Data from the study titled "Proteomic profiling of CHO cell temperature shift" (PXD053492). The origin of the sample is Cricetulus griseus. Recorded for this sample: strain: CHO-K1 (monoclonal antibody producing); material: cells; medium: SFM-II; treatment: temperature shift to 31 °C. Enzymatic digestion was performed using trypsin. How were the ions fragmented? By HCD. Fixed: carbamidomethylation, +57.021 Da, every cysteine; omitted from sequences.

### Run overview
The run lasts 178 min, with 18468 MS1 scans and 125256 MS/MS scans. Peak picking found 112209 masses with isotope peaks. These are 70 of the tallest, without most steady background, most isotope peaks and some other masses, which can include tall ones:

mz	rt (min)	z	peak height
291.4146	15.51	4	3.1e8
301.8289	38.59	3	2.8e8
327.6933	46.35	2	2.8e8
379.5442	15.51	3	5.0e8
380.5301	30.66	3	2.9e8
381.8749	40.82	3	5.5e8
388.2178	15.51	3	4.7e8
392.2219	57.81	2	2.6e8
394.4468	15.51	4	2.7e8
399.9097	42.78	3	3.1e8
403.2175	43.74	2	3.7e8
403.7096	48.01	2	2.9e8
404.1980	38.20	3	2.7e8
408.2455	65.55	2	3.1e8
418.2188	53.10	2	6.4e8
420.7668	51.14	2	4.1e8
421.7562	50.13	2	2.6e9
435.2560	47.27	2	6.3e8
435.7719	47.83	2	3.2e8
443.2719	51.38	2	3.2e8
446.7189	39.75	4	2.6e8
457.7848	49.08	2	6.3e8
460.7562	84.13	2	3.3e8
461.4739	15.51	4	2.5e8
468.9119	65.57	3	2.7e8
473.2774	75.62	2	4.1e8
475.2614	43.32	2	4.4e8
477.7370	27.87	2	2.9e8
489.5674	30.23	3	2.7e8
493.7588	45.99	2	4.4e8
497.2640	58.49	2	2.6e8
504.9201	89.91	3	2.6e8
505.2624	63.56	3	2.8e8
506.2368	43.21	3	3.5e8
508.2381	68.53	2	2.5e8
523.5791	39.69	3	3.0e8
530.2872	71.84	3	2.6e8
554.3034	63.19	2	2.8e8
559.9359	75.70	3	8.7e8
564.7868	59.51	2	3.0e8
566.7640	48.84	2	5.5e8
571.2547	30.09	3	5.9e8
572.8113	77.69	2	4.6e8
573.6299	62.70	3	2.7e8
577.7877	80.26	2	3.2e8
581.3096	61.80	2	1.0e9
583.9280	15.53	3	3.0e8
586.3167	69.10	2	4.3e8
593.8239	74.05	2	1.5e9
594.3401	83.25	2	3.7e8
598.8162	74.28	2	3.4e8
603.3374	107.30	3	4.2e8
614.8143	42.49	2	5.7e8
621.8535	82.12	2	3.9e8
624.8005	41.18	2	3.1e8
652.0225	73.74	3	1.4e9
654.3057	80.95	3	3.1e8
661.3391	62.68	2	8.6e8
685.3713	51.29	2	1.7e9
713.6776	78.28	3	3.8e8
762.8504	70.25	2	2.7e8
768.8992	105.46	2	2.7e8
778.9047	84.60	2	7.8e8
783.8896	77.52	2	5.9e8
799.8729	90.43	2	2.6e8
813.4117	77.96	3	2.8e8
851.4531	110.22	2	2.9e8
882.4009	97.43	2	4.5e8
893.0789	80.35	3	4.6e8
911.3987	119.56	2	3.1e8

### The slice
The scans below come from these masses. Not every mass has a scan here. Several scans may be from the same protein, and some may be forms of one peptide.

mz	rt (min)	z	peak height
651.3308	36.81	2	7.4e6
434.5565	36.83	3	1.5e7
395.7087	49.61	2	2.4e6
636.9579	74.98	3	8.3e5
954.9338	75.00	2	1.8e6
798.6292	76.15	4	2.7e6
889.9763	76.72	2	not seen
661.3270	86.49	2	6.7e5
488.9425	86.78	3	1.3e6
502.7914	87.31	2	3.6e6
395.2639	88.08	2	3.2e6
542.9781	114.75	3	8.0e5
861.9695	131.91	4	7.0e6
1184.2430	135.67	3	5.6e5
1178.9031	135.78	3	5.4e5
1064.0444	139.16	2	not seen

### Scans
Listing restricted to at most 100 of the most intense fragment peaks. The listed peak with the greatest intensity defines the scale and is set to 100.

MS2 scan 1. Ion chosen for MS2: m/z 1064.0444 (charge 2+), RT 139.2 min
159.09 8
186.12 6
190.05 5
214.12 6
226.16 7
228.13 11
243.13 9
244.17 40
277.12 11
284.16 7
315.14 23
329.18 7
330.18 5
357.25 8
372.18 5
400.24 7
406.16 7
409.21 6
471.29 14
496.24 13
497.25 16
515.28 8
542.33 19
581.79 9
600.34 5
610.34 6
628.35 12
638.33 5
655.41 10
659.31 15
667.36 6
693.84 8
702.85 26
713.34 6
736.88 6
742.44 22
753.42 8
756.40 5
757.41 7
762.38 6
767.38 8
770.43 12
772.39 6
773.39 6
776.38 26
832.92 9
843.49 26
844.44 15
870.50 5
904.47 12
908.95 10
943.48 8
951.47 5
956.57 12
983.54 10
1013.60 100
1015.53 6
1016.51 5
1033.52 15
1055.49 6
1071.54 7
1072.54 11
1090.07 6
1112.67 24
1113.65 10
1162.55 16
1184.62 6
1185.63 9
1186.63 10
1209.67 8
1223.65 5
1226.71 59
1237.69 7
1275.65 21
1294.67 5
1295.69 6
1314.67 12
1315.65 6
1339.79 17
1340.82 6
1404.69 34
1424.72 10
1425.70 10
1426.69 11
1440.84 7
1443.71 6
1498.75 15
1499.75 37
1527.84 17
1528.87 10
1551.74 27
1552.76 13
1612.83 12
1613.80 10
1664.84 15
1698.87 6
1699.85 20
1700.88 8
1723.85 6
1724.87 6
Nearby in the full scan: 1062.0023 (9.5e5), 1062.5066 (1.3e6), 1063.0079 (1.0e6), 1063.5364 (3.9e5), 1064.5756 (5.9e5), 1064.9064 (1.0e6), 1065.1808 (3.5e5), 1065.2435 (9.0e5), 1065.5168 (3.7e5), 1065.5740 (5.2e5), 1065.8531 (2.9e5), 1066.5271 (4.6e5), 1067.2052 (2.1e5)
Fragment matches: 409.21 [y_3 +FDK], 496.24 [y_4 +S], 659.31 [y_5 +Y], 772.39 [y_6 +L], 1071.54 [y_9 +EVA], 1184.62 [y_10 +I], 1498.75 [y_13 +GQE], 1698.87 [y_15 +SI], 315.14 [b_3 +WAG], 628.35 [b_6 +LSI], 1424.72 [y_12-NH3], 497.25 [b_5-H2O], 610.34 [b_6-H2O], 667.36 [b_7-H2O], 1612.83 [b_15-H2O], 1613.80 [b_15-NH3], 1699.85 [b_16-H2O], 1700.88 [b_16-NH3], 159.09 [Imm-W], 773.39 [y_6 M+1], 1072.54 [y_9 M+1], 1185.63 [y_10 M+1], 1186.63 [y_10 M+2], 1499.75 [y_13 M+1]
Putative peptide: WAGLSIGQEIEVALYSFDK isolated at M+1
Assignment confidence: near certain, 98%
Alternatives: -

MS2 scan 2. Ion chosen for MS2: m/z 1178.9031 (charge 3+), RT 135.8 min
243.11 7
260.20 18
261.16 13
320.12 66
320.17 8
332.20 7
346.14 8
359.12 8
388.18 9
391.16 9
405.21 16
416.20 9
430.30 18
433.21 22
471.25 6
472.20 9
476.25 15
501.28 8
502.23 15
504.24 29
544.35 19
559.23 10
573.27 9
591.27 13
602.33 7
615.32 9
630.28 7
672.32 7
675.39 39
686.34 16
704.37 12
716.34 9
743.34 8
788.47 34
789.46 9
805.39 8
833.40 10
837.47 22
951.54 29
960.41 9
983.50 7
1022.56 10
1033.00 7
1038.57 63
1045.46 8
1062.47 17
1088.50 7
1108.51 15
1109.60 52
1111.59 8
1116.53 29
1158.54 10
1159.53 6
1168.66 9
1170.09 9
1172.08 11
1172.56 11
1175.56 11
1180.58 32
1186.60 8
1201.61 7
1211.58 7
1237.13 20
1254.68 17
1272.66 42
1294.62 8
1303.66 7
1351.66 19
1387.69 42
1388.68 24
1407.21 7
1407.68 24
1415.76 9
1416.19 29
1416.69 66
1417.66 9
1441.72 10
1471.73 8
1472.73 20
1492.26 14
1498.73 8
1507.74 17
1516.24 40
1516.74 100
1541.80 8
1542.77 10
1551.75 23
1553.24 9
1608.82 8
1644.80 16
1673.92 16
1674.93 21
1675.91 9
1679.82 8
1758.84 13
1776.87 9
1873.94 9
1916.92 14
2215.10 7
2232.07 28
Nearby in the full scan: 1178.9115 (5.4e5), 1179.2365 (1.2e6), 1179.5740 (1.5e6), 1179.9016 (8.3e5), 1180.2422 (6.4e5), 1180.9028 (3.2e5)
Fragment matches: 260.20 [y_2 +IK], 430.30 [y_4 +GI], 544.35 [y_5 +N], 675.39 [y_6 +M], 788.47 [y_7 +I], 951.54 [y_8 +Y], 1038.57 [y_9 +S], 1109.60 [y_10 +A], 1272.66 [y_11 +Y], 1387.69 [y_12 +D], 1516.74 [y_13 +E], 1644.80 [y_14 +Q], 1758.84 [y_15 +N], 1916.92 [y_17 +GT], 2232.07 [y_20 +PAF], 1116.53 [y_20(2+)], 1180.58 [y_21(2+) +K], 1237.13 [y_22(2+) +I], 1294.62 [y_23(2+) +D], 1351.66 [y_24(2+) +N], 1416.19 [y_25(2+) +E], 1472.73 [y_26(2+) +L], 1516.24 [y_27(2+) +S], 1551.75 [y_28(2+) +A], 320.12 [b_3 +GDF], 433.21 [b_4 +L], 504.24 [b_5 +A], 591.27 [b_6 +S], 704.37 [b_7 +L], 833.40 [b_8 +E], 1062.47 [b_10 +ND], 1175.56 [b_11 +I], 1303.66 [b_12 +K], 1471.73 [b_14 +PA], 1776.87 [b_17 +FGT], 1498.73 [y_13-H2O], 1172.08 [y_21-NH3(2+)], 1407.68 [y_25-NH3(2+)], 1507.74 [y_27-NH3(2+)], 1542.77 [y_28-H2O(2+)], 573.27 [b_6-H2O], 686.34 [b_7-H2O], 1045.46 [b_10-NH3], 1158.54 [b_11-NH3], 405.21 [a_4], 476.25 [a_5], 332.20 [internal FLA], 359.12 [internal END], 416.20 [internal IMNG], 472.20 [internal LEND], 1416.69 [y_25(2+) M+1]
Putative peptide: GDFLASLENDIKPAFGTNQEDYASYIMNGIIK
Assignment confidence: near certain, 99%
Alternatives: -

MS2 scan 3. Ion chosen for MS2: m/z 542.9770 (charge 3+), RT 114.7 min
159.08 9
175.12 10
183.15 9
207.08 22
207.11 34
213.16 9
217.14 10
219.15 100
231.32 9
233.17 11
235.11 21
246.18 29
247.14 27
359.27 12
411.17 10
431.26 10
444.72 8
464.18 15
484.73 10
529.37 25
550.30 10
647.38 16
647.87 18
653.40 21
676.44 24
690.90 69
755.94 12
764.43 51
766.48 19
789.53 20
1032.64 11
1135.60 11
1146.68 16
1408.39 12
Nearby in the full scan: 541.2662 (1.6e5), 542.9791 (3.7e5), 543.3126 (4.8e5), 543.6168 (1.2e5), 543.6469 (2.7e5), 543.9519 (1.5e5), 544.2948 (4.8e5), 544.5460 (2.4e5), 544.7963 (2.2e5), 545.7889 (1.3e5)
Fragment matches: 246.18 [y_2 +VK], 359.27 [y_3 +L], 529.37 [y_5 +GL], 676.44 [y_6 +F], 789.53 [y_7 +L], 1032.64 [y_9 +DK], 1146.68 [y_10 +N], 647.38 [y_11(2+) +F], 690.90 [y_12(2+) +S], 764.43 [y_13(2+) +F], 247.14 [b_2 +VF], 219.15 [a_2], 207.11 [internal FS-CO], 213.16 [internal LV], 235.11 [internal FS], 464.18 [internal SFND]
Putative peptide: VFSFNDKLFGLLVK
Assignment confidence: near certain, 99%
Alternatives: -

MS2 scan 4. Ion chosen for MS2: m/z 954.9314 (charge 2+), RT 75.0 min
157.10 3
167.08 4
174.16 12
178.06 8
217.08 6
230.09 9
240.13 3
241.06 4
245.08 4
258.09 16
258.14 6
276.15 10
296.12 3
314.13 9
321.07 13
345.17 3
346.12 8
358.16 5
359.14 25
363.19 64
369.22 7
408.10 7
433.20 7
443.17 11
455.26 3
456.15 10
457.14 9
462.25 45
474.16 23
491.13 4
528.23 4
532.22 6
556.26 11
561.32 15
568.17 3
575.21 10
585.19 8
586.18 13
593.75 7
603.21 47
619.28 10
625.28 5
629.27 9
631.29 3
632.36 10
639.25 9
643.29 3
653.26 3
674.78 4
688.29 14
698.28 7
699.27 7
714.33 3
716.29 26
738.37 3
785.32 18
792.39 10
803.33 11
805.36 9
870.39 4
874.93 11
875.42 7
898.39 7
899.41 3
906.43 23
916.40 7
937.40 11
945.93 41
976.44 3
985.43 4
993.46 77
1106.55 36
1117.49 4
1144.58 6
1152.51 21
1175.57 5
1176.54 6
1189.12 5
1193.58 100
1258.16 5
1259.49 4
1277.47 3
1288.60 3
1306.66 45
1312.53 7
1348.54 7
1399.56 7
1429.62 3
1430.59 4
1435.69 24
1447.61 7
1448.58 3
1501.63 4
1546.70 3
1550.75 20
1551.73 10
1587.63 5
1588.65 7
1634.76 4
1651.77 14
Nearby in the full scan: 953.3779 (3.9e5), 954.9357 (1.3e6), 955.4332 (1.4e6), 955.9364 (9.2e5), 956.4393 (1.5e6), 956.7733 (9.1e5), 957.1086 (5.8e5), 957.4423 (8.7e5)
Fragment matches: 276.15 [y_2 +EK], 363.19 [y_3 +S], 462.25 [y_4 +V], 561.32 [y_5 +V], 632.36 [y_6 +A], 792.39 [y_7 +C], 906.43 [y_8 +N], 993.46 [y_9 +S], 1106.55 [y_10 +L], 1193.58 [y_11 +S], 1306.66 [y_12 +L], 1435.69 [y_13 +E], 1550.75 [y_14 +D], 1651.77 [y_15 +T], 874.93 [y_16(2+) +P], 258.09 [b_2 +CP], 359.14 [b_3 +T], 474.16 [b_4 +D], 603.21 [b_5 +E], 716.29 [b_6 +L], 803.33 [b_7 +S], 916.40 [b_8 +L], 1117.49 [b_10 +SN], 1348.54 [b_12 +CA], 1447.61 [b_13 +V], 1546.70 [b_14 +V], 258.14 [y_2-H2O], 345.17 [y_3-H2O], 976.44 [y_9-NH3], 1175.57 [y_11-H2O], 1176.54 [y_11-NH3], 1634.76 [y_15-NH3], 456.15 [b_4-H2O], 585.19 [b_5-H2O], 698.28 [b_6-H2O], 785.32 [b_7-H2O], 898.39 [b_8-H2O], 985.43 [b_9-H2O], 1259.49 [b_11-H2O], 1429.62 [b_13-H2O], 1430.59 [b_13-NH3], 230.09 [a_2], 575.21 [a_5], 688.29 [a_6], 945.93 [p-H2O(2+)], 217.08 [internal TD], 245.08 [internal DE], 296.12 [internal PTD-H2O], 314.13 [internal PTD], 346.12 [internal TDE], 358.16 [internal DEL], 443.17 [internal PTDE], 556.26 [internal PTDEL], 643.29 [internal PTDELS]
Putative peptide: CPTDELSLSNCAVVSEK
Assignment confidence: near certain, 99%
Alternatives: -

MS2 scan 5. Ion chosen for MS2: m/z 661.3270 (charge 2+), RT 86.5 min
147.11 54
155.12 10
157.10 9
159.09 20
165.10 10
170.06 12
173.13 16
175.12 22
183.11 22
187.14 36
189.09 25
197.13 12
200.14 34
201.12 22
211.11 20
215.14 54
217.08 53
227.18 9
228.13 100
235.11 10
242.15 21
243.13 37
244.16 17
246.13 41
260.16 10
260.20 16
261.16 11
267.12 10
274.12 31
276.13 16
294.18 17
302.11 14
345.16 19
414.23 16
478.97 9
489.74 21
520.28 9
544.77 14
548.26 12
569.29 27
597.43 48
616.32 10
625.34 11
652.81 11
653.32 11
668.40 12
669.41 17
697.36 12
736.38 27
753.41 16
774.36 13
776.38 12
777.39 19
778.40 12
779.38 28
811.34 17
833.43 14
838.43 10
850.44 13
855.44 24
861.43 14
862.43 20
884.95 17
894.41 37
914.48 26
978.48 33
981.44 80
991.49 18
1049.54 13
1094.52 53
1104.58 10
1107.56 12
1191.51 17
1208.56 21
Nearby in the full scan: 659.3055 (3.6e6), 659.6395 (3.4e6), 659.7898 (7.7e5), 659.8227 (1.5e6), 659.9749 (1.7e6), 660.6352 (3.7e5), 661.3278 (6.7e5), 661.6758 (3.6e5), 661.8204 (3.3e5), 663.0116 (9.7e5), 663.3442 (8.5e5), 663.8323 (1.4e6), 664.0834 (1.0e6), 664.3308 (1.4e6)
Fragment matches: 147.11 [y_1 +K], 260.20 [y_2 +I], 520.28 [y_4 +ME], 779.38 [y_6 +MQ], 894.41 [y_7 +D], 981.44 [y_8 +S], 1094.52 [y_9 +L], 1208.56 [y_10 +N], 228.13 [b_2 +IN], 211.11 [b_2-NH3], 200.14 [a_2], 652.81 [p-NH3(2+)]
Putative peptide: INLSDMQMEIK
Assignment confidence: near certain, 99%
Alternatives: -

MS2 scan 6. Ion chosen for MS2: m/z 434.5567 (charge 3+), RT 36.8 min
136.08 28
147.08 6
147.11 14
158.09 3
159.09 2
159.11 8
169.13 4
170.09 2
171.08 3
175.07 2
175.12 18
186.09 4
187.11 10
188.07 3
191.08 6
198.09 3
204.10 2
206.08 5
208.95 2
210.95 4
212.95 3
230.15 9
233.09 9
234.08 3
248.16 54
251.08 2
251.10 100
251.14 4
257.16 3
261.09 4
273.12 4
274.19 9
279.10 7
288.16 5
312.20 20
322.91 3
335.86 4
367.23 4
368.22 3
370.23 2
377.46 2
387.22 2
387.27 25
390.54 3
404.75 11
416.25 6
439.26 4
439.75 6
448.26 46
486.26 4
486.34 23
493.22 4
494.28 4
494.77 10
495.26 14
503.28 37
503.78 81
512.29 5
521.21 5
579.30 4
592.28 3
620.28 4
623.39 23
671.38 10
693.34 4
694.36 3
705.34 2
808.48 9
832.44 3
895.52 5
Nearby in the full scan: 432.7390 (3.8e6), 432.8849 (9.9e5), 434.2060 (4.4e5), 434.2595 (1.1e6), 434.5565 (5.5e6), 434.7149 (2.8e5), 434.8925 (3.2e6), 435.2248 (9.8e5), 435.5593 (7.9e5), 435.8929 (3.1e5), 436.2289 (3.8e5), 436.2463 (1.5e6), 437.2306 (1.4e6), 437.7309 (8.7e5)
Fragment matches: 175.12 [y_1 +R], 274.19 [y_2 +V], 387.27 [y_3 +I], 486.34 [y_4 +V], 623.39 [y_5 +H], 312.20 [y_5(2+)], 808.48 [y_7 +GQ], 404.75 [y_7(2+)], 895.52 [y_8 +S], 448.26 [y_8(2+)], 512.29 [y_9(2+) +Q], 279.10 [b_2 +DY], 158.09 [y_1-NH3], 257.16 [y_2-NH3], 439.26 [y_8-H2O(2+)], 439.75 [y_8-NH3(2+)], 503.28 [y_9-H2O(2+)], 503.78 [y_9-NH3(2+)], 261.09 [b_2-H2O], 251.10 [a_2], 186.09 [internal GQ], 273.12 [internal QSG], 136.08 [Imm-Y]
Putative peptide: DYQSGQHVIVR
Assignment confidence: near certain, 99%
Alternatives: -

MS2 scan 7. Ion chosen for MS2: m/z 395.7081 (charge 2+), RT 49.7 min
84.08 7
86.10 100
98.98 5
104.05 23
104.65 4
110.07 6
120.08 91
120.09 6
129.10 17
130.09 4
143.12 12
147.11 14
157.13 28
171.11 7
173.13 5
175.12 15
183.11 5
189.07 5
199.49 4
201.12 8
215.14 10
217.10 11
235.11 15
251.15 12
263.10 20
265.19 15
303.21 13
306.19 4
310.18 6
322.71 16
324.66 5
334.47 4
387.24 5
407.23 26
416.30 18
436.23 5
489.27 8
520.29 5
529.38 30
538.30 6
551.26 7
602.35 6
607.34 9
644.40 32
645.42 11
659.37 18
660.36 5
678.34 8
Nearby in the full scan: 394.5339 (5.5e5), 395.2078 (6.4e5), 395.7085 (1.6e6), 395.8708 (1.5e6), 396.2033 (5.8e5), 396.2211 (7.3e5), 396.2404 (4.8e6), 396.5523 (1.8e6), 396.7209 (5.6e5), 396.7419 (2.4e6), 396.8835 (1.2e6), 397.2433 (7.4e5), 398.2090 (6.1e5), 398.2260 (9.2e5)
Fragment matches: 147.11 [y_1 +K], 489.27 [y_5], 602.35 [y_6 +I], 659.37 [y_7 +G], 189.07 [b_2 +MG], 129.10 [y_1-H2O], 130.09 [y_1-NH3], 84.08 [Imm-K-NH3], 86.10 [Imm-L/I], 104.05 [Imm-M]
Putative peptide: MGIGGLDK
Assignment confidence: likely, 80%
Alternatives: -

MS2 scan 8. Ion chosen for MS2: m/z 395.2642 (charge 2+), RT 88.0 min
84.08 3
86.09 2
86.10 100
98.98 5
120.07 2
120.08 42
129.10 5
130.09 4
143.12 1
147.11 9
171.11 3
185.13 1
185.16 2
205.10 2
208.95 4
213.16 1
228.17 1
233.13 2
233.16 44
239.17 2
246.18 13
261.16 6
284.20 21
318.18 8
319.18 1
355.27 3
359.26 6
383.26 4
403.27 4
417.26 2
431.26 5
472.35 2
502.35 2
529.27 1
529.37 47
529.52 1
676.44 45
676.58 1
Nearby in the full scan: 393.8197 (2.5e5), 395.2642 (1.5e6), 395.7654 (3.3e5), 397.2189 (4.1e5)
Relative to scan 3, this peptide measures about 837.40 Da lighter. Recurring here: scan 3's y_2, y_3, y_5 and y_6.
Fragment matches: 147.11 [y_1 +K], 246.18 [y_2 +V], 359.26 [y_3 +L], 472.35 [y_4 +L], 529.37 [y_5 +G], 676.44 [y_6 +F], 261.16 [b_2 +LF], 318.18 [b_3 +G], 431.26 [b_4 +L], 129.10 [y_1-H2O], 130.09 [y_1-NH3], 228.17 [y_2-H2O], 233.16 [a_2], 403.27 [a_4], 143.12 [internal GL-CO], 171.11 [internal GL], 185.16 [internal LV-CO], 205.10 [internal FG], 213.16 [internal LV], 284.20 [internal GLL], 383.26 [internal GLLV], 84.08 [Imm-K-NH3], 86.10 [Imm-L/I], 120.08 [Imm-F]
Putative peptide: LFGLLVK
Assignment confidence: near certain, 99%
Alternatives: -

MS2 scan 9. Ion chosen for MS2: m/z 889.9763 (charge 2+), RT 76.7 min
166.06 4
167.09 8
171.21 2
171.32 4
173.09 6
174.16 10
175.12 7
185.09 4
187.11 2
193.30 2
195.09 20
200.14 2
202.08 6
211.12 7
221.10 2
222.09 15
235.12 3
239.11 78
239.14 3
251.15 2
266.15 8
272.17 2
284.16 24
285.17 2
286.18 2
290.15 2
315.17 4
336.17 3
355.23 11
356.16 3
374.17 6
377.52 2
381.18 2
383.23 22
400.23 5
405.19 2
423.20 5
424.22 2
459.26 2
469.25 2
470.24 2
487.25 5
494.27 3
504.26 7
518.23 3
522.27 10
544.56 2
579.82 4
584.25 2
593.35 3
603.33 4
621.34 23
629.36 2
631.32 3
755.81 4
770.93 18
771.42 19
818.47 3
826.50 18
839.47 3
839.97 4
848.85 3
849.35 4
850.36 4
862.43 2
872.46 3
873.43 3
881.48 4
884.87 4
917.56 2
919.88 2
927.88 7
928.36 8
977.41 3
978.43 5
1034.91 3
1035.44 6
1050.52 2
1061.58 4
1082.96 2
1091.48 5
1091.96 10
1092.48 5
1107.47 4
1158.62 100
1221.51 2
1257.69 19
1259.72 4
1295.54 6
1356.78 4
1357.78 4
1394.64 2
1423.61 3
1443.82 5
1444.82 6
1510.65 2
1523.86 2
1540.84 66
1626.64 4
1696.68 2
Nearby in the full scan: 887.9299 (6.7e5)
Fragment matches: 175.12 [y_1 +R], 400.23 [y_3 +PQ], 818.47 [y_7], 459.26 [y_8(2+) +V], 1061.58 [y_10 +GS], 1158.62 [y_11 +P], 579.82 [y_11(2+)], 1257.69 [y_12 +V], 629.36 [y_12(2+)], 1356.78 [y_13 +V], 1540.84 [y_15 +PS], 770.93 [y_15(2+)], 839.47 [y_16(2+) +H], 239.11 [b_2 +TH], 336.17 [b_3 +P], 423.20 [b_4 +S], 522.27 [b_5 +V], 621.34 [b_6 +V], 862.43 [b_9 +PGS], 285.17 [y_2-H2O], 494.27 [y_9-NH3(2+)], 221.10 [b_2-H2O], 405.19 [b_4-H2O], 504.26 [b_5-H2O], 603.33 [b_6-H2O], 211.12 [a_2], 881.48 [p-NH3(2+)], 185.09 [internal PS], 187.11 [internal SV], 235.12 [internal HP], 266.15 [internal PSV-H2O], 284.16 [internal PSV], 286.18 [internal SVV], 383.23 [internal PSVV], 839.97 [y_16(2+) M+1], 1357.78 [y_13 M+1]
Putative peptide: THPSVVPGSVAFSLPQR
Assignment confidence: near certain, 99%
Alternatives: -
Probably mixed in: TASNIIDVSAADSQGMEQHEYMDR/3 at m/z 890.05, with 173.09 [b_2], 290.15 [y_2], 374.17 [b_4], 487.25 [b_5], 584.25 [y_4], 850.36 [y_6], 1696.68 [y_14]

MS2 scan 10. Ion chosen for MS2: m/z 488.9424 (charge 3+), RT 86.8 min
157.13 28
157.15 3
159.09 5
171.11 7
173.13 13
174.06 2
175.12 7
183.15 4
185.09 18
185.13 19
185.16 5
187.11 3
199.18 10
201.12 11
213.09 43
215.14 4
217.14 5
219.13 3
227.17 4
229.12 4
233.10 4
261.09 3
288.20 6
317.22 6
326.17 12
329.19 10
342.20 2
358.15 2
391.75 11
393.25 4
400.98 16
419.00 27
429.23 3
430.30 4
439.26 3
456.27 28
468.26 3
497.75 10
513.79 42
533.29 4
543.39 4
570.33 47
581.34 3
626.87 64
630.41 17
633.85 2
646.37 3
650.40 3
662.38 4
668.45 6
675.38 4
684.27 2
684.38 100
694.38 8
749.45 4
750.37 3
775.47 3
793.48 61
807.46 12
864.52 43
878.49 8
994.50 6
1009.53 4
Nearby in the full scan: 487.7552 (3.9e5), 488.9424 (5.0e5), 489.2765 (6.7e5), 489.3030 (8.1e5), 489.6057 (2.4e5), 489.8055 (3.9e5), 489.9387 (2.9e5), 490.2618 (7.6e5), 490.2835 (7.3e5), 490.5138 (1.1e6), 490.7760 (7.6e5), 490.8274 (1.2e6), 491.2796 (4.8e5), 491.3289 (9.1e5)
Fragment matches: 175.12 [y_1 +R], 329.19 [y_3 +PG], 391.75 [y_7(2+)], 456.27 [y_8(2+) +E], 513.79 [y_9(2+) +D], 570.33 [y_10(2+) +I], 626.87 [y_11(2+) +L], 684.38 [y_12(2+) +D], 213.09 [b_2 +PD], 326.17 [b_3 +L], 439.26 [b_4 +I], 468.26 [y_4-NH3], 1009.53 [y_9-NH3], 675.38 [y_12-H2O(2+)], 185.09 [a_2], 157.13 [internal AL-CO], 185.13 [internal AL], 199.18 [internal LI-CO], 201.12 [internal DL-CO], 227.17 [internal LI], 229.12 [internal DL], 342.20 [internal DLI]
Putative peptide: PDLIDEALLRPGR
Assignment confidence: near certain, 99%
Alternatives: -

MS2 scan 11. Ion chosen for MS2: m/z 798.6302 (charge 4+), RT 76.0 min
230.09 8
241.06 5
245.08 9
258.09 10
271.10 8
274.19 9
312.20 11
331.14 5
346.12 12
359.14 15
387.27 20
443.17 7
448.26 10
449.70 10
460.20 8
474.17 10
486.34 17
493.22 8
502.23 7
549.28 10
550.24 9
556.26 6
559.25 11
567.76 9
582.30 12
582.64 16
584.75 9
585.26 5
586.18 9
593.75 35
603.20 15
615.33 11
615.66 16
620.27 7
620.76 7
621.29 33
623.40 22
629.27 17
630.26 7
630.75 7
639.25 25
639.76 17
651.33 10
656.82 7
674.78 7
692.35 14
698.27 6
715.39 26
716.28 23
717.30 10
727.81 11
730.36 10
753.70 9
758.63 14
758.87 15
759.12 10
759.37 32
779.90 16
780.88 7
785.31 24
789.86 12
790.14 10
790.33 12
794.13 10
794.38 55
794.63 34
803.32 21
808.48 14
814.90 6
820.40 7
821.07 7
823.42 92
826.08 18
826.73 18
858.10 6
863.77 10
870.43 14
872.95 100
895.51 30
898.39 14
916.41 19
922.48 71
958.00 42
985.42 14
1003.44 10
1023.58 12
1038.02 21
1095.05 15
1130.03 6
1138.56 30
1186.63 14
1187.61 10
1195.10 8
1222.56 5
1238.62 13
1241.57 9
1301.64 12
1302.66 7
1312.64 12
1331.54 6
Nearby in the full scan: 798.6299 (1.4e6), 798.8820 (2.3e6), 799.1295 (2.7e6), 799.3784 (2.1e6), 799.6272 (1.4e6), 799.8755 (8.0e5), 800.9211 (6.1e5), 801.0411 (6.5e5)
Compared with scan 4, the neutral mass is about 1282.64 Da heavier. Recurring here: scan 4's b_2, b_3, b_4, b_5, b_7 and b_8.
Fragment matches: 274.19 [y_2 +VR], 387.27 [y_3 +I], 486.34 [y_4 +V], 623.40 [y_5 +H], 312.20 [y_5(2+)], 808.48 [y_7 +GQ], 895.51 [y_8 +S], 448.26 [y_8(2+)], 1023.58 [y_9 +Q], 1186.63 [y_10 +Y], 1301.64 [y_11 +D], 651.33 [y_11(2+)], 715.39 [y_12(2+) +K], 779.90 [y_13(2+) +E], 823.42 [y_14(2+) +S], 549.28 [y_14(3+)], 872.95 [y_15(2+) +V], 582.30 [y_15(3+)], 922.48 [y_16(2+) +V], 615.33 [y_16(3+)], 958.00 [y_17(2+) +A], 1038.02 [y_18(2+) +C], 692.35 [y_18(3+)], 1095.05 [y_19(2+) +N], 730.36 [y_19(3+)], 1138.56 [y_20(2+) +S], 759.37 [y_20(3+)], 1195.10 [y_21(2+) +L], 1238.62 [y_22(2+) +S], 826.08 [y_22(3+)], 863.77 [y_23(3+) +L], 758.63 [y_27(4+)], 258.09 [b_2 +CP], 359.14 [b_3 +T], 474.17 [b_4 +D], 603.20 [b_5 +E], 803.32 [b_7 +LS], 916.41 [b_8 +L], 1003.44 [b_9 +S], 814.90 [y_14-NH3(2+)], 1130.03 [y_20-NH3(2+)], 698.27 [b_6-H2O], 785.31 [b_7-H2O], 898.39 [b_8-H2O], 985.42 [b_9-H2O], 1331.54 [b_12-NH3], 230.09 [a_2], 331.14 [a_3], 794.13 [p-H2O(4+)], 794.38 [p-NH3(4+)], 245.08 [internal DE], 346.12 [internal NCA], 443.17 [internal PTDE], 460.20 [internal SEKD], 556.26 [internal PTDEL], 582.64 [y_15(3+) M+1], 615.66 [y_16(3+) M+1], 758.87 [y_27(4+) M+1], 759.12 [y_27(4+) M+2], 794.63 [p-NH3(4+) M+1]
Putative peptide: CPTDELSLSNCAVVSEKDYQSGQHVIVR
Assignment confidence: near certain, 98%
Alternatives: -

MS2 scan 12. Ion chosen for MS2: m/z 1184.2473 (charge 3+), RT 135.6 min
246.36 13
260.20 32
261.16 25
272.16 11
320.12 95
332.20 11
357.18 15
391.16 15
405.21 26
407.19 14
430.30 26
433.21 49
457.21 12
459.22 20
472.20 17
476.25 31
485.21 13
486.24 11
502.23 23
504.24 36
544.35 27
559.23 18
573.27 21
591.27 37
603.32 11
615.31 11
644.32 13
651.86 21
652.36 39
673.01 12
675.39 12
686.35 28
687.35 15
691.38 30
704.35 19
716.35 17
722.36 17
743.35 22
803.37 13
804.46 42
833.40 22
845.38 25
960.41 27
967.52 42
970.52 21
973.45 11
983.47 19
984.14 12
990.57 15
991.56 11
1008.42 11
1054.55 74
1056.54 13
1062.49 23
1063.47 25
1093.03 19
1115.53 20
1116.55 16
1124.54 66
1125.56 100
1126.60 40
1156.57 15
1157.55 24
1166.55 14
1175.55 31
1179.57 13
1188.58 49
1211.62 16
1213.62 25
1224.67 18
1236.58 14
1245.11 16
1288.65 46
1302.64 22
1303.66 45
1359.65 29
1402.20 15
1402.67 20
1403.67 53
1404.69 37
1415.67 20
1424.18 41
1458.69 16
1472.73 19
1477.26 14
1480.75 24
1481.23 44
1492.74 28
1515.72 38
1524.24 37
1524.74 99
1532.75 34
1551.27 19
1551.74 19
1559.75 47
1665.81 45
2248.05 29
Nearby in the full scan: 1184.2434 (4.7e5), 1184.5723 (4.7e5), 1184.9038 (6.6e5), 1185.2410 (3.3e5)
Against scan 2, the neutral mass is about 16.03 Da heavier. The peaks in common include that scan's b_7, b_8, b_10, b_11, b_12, y_2, y_4 and y_5. Moved by the same mass, divided by the ion's charge: scan 2's y_13 to 1532.75, y_20(2+) to 1124.54, y_21(2+) to 1188.58, y_23(2+) to 1302.64, y_24(2+) to 1359.65.
Fragment matches: 260.20 [y_2 +IK], 430.30 [y_4 +GI], 544.35 [y_5 +N], 691.38 [y_6 +M[Oxidation]], 804.46 [y_7 +I], 967.52 [y_8 +Y], 1054.55 [y_9 +S], 1288.65 [y_11 +YA], 1403.67 [y_12 +D], 1532.75 [y_13 +E], 2248.05 [y_20], 1124.54 [y_20(2+)], 1188.58 [y_21(2+) +K], 1245.11 [y_22(2+) +I], 1302.64 [y_23(2+) +D], 1359.65 [y_24(2+) +N], 1424.18 [y_25(2+) +E], 1524.24 [y_27(2+) +SL], 1559.75 [y_28(2+) +A], 320.12 [b_3 +GDF], 433.21 [b_4 +L], 504.24 [b_5 +A], 591.27 [b_6 +S], 704.35 [b_7 +L], 833.40 [b_8 +E], 1062.49 [b_10 +ND], 1175.55 [b_11 +I], 1303.66 [b_12 +K], 1515.72 [y_13-NH3], 1115.53 [y_20-H2O(2+)], 1156.57 [y_21-CH4SO(2+)], 1179.57 [y_21-H2O(2+)], 1415.67 [y_25-NH3(2+)], 1551.27 [y_28-NH3(2+)], 486.24 [b_5-H2O], 573.27 [b_6-H2O], 686.35 [b_7-H2O], 1157.55 [b_11-H2O], 405.21 [a_4], 476.25 [a_5], 261.16 [internal FL], 272.16 [internal LAS], 332.20 [internal FLA], 357.18 [internal LEN], 472.20 [internal LEND], 1524.74 [y_27(2+) M+1]
Putative peptide: GDFLASLENDIKPAFGTNQEDYASYIM[Oxidation]NGIIK
Assignment confidence: very likely, 90%
Alternatives: -

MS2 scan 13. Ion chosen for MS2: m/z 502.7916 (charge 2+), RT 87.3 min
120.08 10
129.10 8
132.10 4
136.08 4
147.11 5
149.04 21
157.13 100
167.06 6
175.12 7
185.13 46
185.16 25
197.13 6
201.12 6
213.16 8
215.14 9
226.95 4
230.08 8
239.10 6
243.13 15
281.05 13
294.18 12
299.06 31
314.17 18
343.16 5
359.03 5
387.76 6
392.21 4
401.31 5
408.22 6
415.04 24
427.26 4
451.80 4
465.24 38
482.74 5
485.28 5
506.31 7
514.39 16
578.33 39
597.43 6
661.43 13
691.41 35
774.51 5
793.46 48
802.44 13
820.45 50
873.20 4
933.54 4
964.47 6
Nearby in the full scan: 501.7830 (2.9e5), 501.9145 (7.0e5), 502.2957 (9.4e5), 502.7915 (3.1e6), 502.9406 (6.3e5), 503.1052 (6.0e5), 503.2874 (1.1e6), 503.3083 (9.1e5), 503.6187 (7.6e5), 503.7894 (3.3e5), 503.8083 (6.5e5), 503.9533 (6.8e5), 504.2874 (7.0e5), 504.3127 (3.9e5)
Fragment matches: 147.11 [y_1 +K], 294.18 [y_2 +F], 408.22 [y_3 +N], 465.24 [y_4 +G], 578.33 [y_5 +L], 691.41 [y_6 +L], 820.45 [y_7 +E], 933.54 [y_8 +L], 185.13 [b_2 +AL], 314.17 [b_3 +E], 427.26 [b_4 +L], 129.10 [y_1-H2O], 802.44 [y_7-H2O], 157.13 [a_2], 215.14 [internal LE-CO], 243.13 [internal LE], 120.08 [Imm-F]
Putative peptide: ALELLGNFK
Assignment confidence: near certain, 99%
Alternatives: -

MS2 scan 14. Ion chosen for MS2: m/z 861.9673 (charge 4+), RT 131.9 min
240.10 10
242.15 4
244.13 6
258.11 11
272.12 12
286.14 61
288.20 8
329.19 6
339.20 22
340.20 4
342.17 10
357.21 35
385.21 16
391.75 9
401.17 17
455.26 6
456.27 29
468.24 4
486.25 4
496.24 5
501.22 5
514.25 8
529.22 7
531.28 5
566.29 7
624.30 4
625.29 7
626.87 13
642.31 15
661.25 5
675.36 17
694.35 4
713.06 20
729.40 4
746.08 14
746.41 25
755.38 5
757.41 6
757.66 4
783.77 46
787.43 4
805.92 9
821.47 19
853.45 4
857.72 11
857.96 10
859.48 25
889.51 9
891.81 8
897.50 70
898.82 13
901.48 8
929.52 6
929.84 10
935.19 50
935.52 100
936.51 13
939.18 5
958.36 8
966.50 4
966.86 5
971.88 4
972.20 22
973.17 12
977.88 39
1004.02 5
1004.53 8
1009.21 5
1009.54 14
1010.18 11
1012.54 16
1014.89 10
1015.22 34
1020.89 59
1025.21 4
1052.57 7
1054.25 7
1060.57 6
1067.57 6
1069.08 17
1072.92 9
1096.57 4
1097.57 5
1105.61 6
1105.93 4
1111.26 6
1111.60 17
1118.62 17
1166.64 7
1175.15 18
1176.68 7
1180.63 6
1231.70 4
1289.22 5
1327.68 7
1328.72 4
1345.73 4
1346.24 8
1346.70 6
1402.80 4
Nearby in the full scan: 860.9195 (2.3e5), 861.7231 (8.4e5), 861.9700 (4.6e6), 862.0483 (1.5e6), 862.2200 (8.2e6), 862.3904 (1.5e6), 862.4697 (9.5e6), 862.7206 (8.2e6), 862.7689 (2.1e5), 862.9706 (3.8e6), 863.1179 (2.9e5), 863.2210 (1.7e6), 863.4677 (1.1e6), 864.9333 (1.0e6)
Relative to scan 10, this peptide measures about 1980.03 Da heavier. Shared peaks include scan 10's y_3, y_7(2+), y_8(2+) and y_11(2+).
Fragment matches: 329.19 [y_3 +PGR], 391.75 [y_7(2+)], 456.27 [y_8(2+) +E], 626.87 [y_11(2+) +LID], 1012.54 [y_18(2+)], 675.36 [y_18(3+)], 1069.08 [y_19(2+) +I], 713.06 [y_19(3+)], 1118.62 [y_20(2+) +V], 746.08 [y_20(3+)], 1175.15 [y_21(2+) +L], 783.77 [y_21(3+)], 1231.70 [y_22(2+) +I], 821.47 [y_22(3+)], 859.48 [y_23(3+) +N], 1345.73 [y_24(2+) +N], 897.50 [y_24(3+)], 935.19 [y_25(3+) +L], 977.88 [y_26(3+) +Q], 1020.89 [y_27(3+) +E], 1072.92 [y_29(3+) +GV], 1111.26 [y_30(3+) +D], 286.14 [b_3 +IDG], 385.21 [b_4 +V], 514.25 [b_5 +E], 642.31 [b_6 +Q], 755.38 [b_7 +L], 1096.57 [b_10 +NNI], 1009.54 [y_9-NH3], 1004.02 [y_18-NH3(2+)], 1060.57 [y_19-NH3(2+)], 1166.64 [y_21-NH3(2+)], 496.24 [b_5-H2O], 624.30 [b_6-H2O], 625.29 [b_6-NH3], 357.21 [a_4], 486.25 [a_5], 857.72 [p-NH3(4+)], 240.10 [internal EQ-H2O], 242.15 [internal QL], 258.11 [internal EQ], 272.12 [internal DGV], 342.17 [internal LNN], 401.17 [internal DGVE], 455.26 [internal LNNI], 746.41 [y_20(3+) M+1], 935.52 [y_25(3+) M+1], 1004.53 [y_18-NH3(2+) M+1], 1097.57 [b_10 M+1], 1111.60 [y_30(3+) M+1], 1346.24 [y_24(2+) M+1]
Putative peptide: IDGVEQLNNILVIGMTNRPDLIDEALLRPGR
Assignment confidence: near certain, 99%
Alternatives: -
Probably mixed in: IPWFQYPIIYDIR/2 at m/z 862.46, with 288.20 [y_2], 566.29 [y_4], 889.51 [y_7], 1052.57 [y_8], 1180.63 [y_9]

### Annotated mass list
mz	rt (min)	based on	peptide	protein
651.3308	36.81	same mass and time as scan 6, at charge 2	DYQSGQHVIVR	NSF
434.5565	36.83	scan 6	DYQSGQHVIVR	NSF
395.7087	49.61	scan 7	MGIGGLDK (uncertain)	NSF, if the peptide is right
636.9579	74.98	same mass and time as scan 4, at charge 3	CPTDELSLSNCAVVSEK	NSF
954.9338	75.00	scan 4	CPTDELSLSNCAVVSEK	NSF
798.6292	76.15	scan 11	CPTDELSLSNCAVVSEKDYQSGQHVIVR	NSF
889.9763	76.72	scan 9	THPSVVPGSVAFSLPQR	NSF
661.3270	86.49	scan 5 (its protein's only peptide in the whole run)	INLSDMQMEIK	Vesicle-trafficking protein SEC22a (A0A061I855) (rests on one peptide)
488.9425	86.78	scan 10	PDLIDEALLRPGR	NSF
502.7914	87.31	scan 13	ALELLGNFK	NSF
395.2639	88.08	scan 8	LFGLLVK	NSF
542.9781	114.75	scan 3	VFSFNDKLFGLLVK	NSF
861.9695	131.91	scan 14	IDGVEQLNNILVIGMTNRPDLIDEALLRPGR	NSF
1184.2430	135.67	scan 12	GDFLASLENDIKPAFGTNQEDYASYIM[Oxidation]NGIIK	NSF
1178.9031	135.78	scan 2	GDFLASLENDIKPAFGTNQEDYASYIMNGIIK	NSF
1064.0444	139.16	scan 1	WAGLSIGQEIEVALYSFDK isolated at M+1	NSF

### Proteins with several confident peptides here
- Scans 1, 2, 3, 4, 6, 8, 9, 10, 11, 12, 13 and 14: 11 peptides of Vesicle-fusing ATPase (NSF, P18708). These scans cover residues 11-38, 51-67, 69-87, 137-150, 358-388, 478-509 and 679-687 of its 744 residues. Scan 7 may belong here too.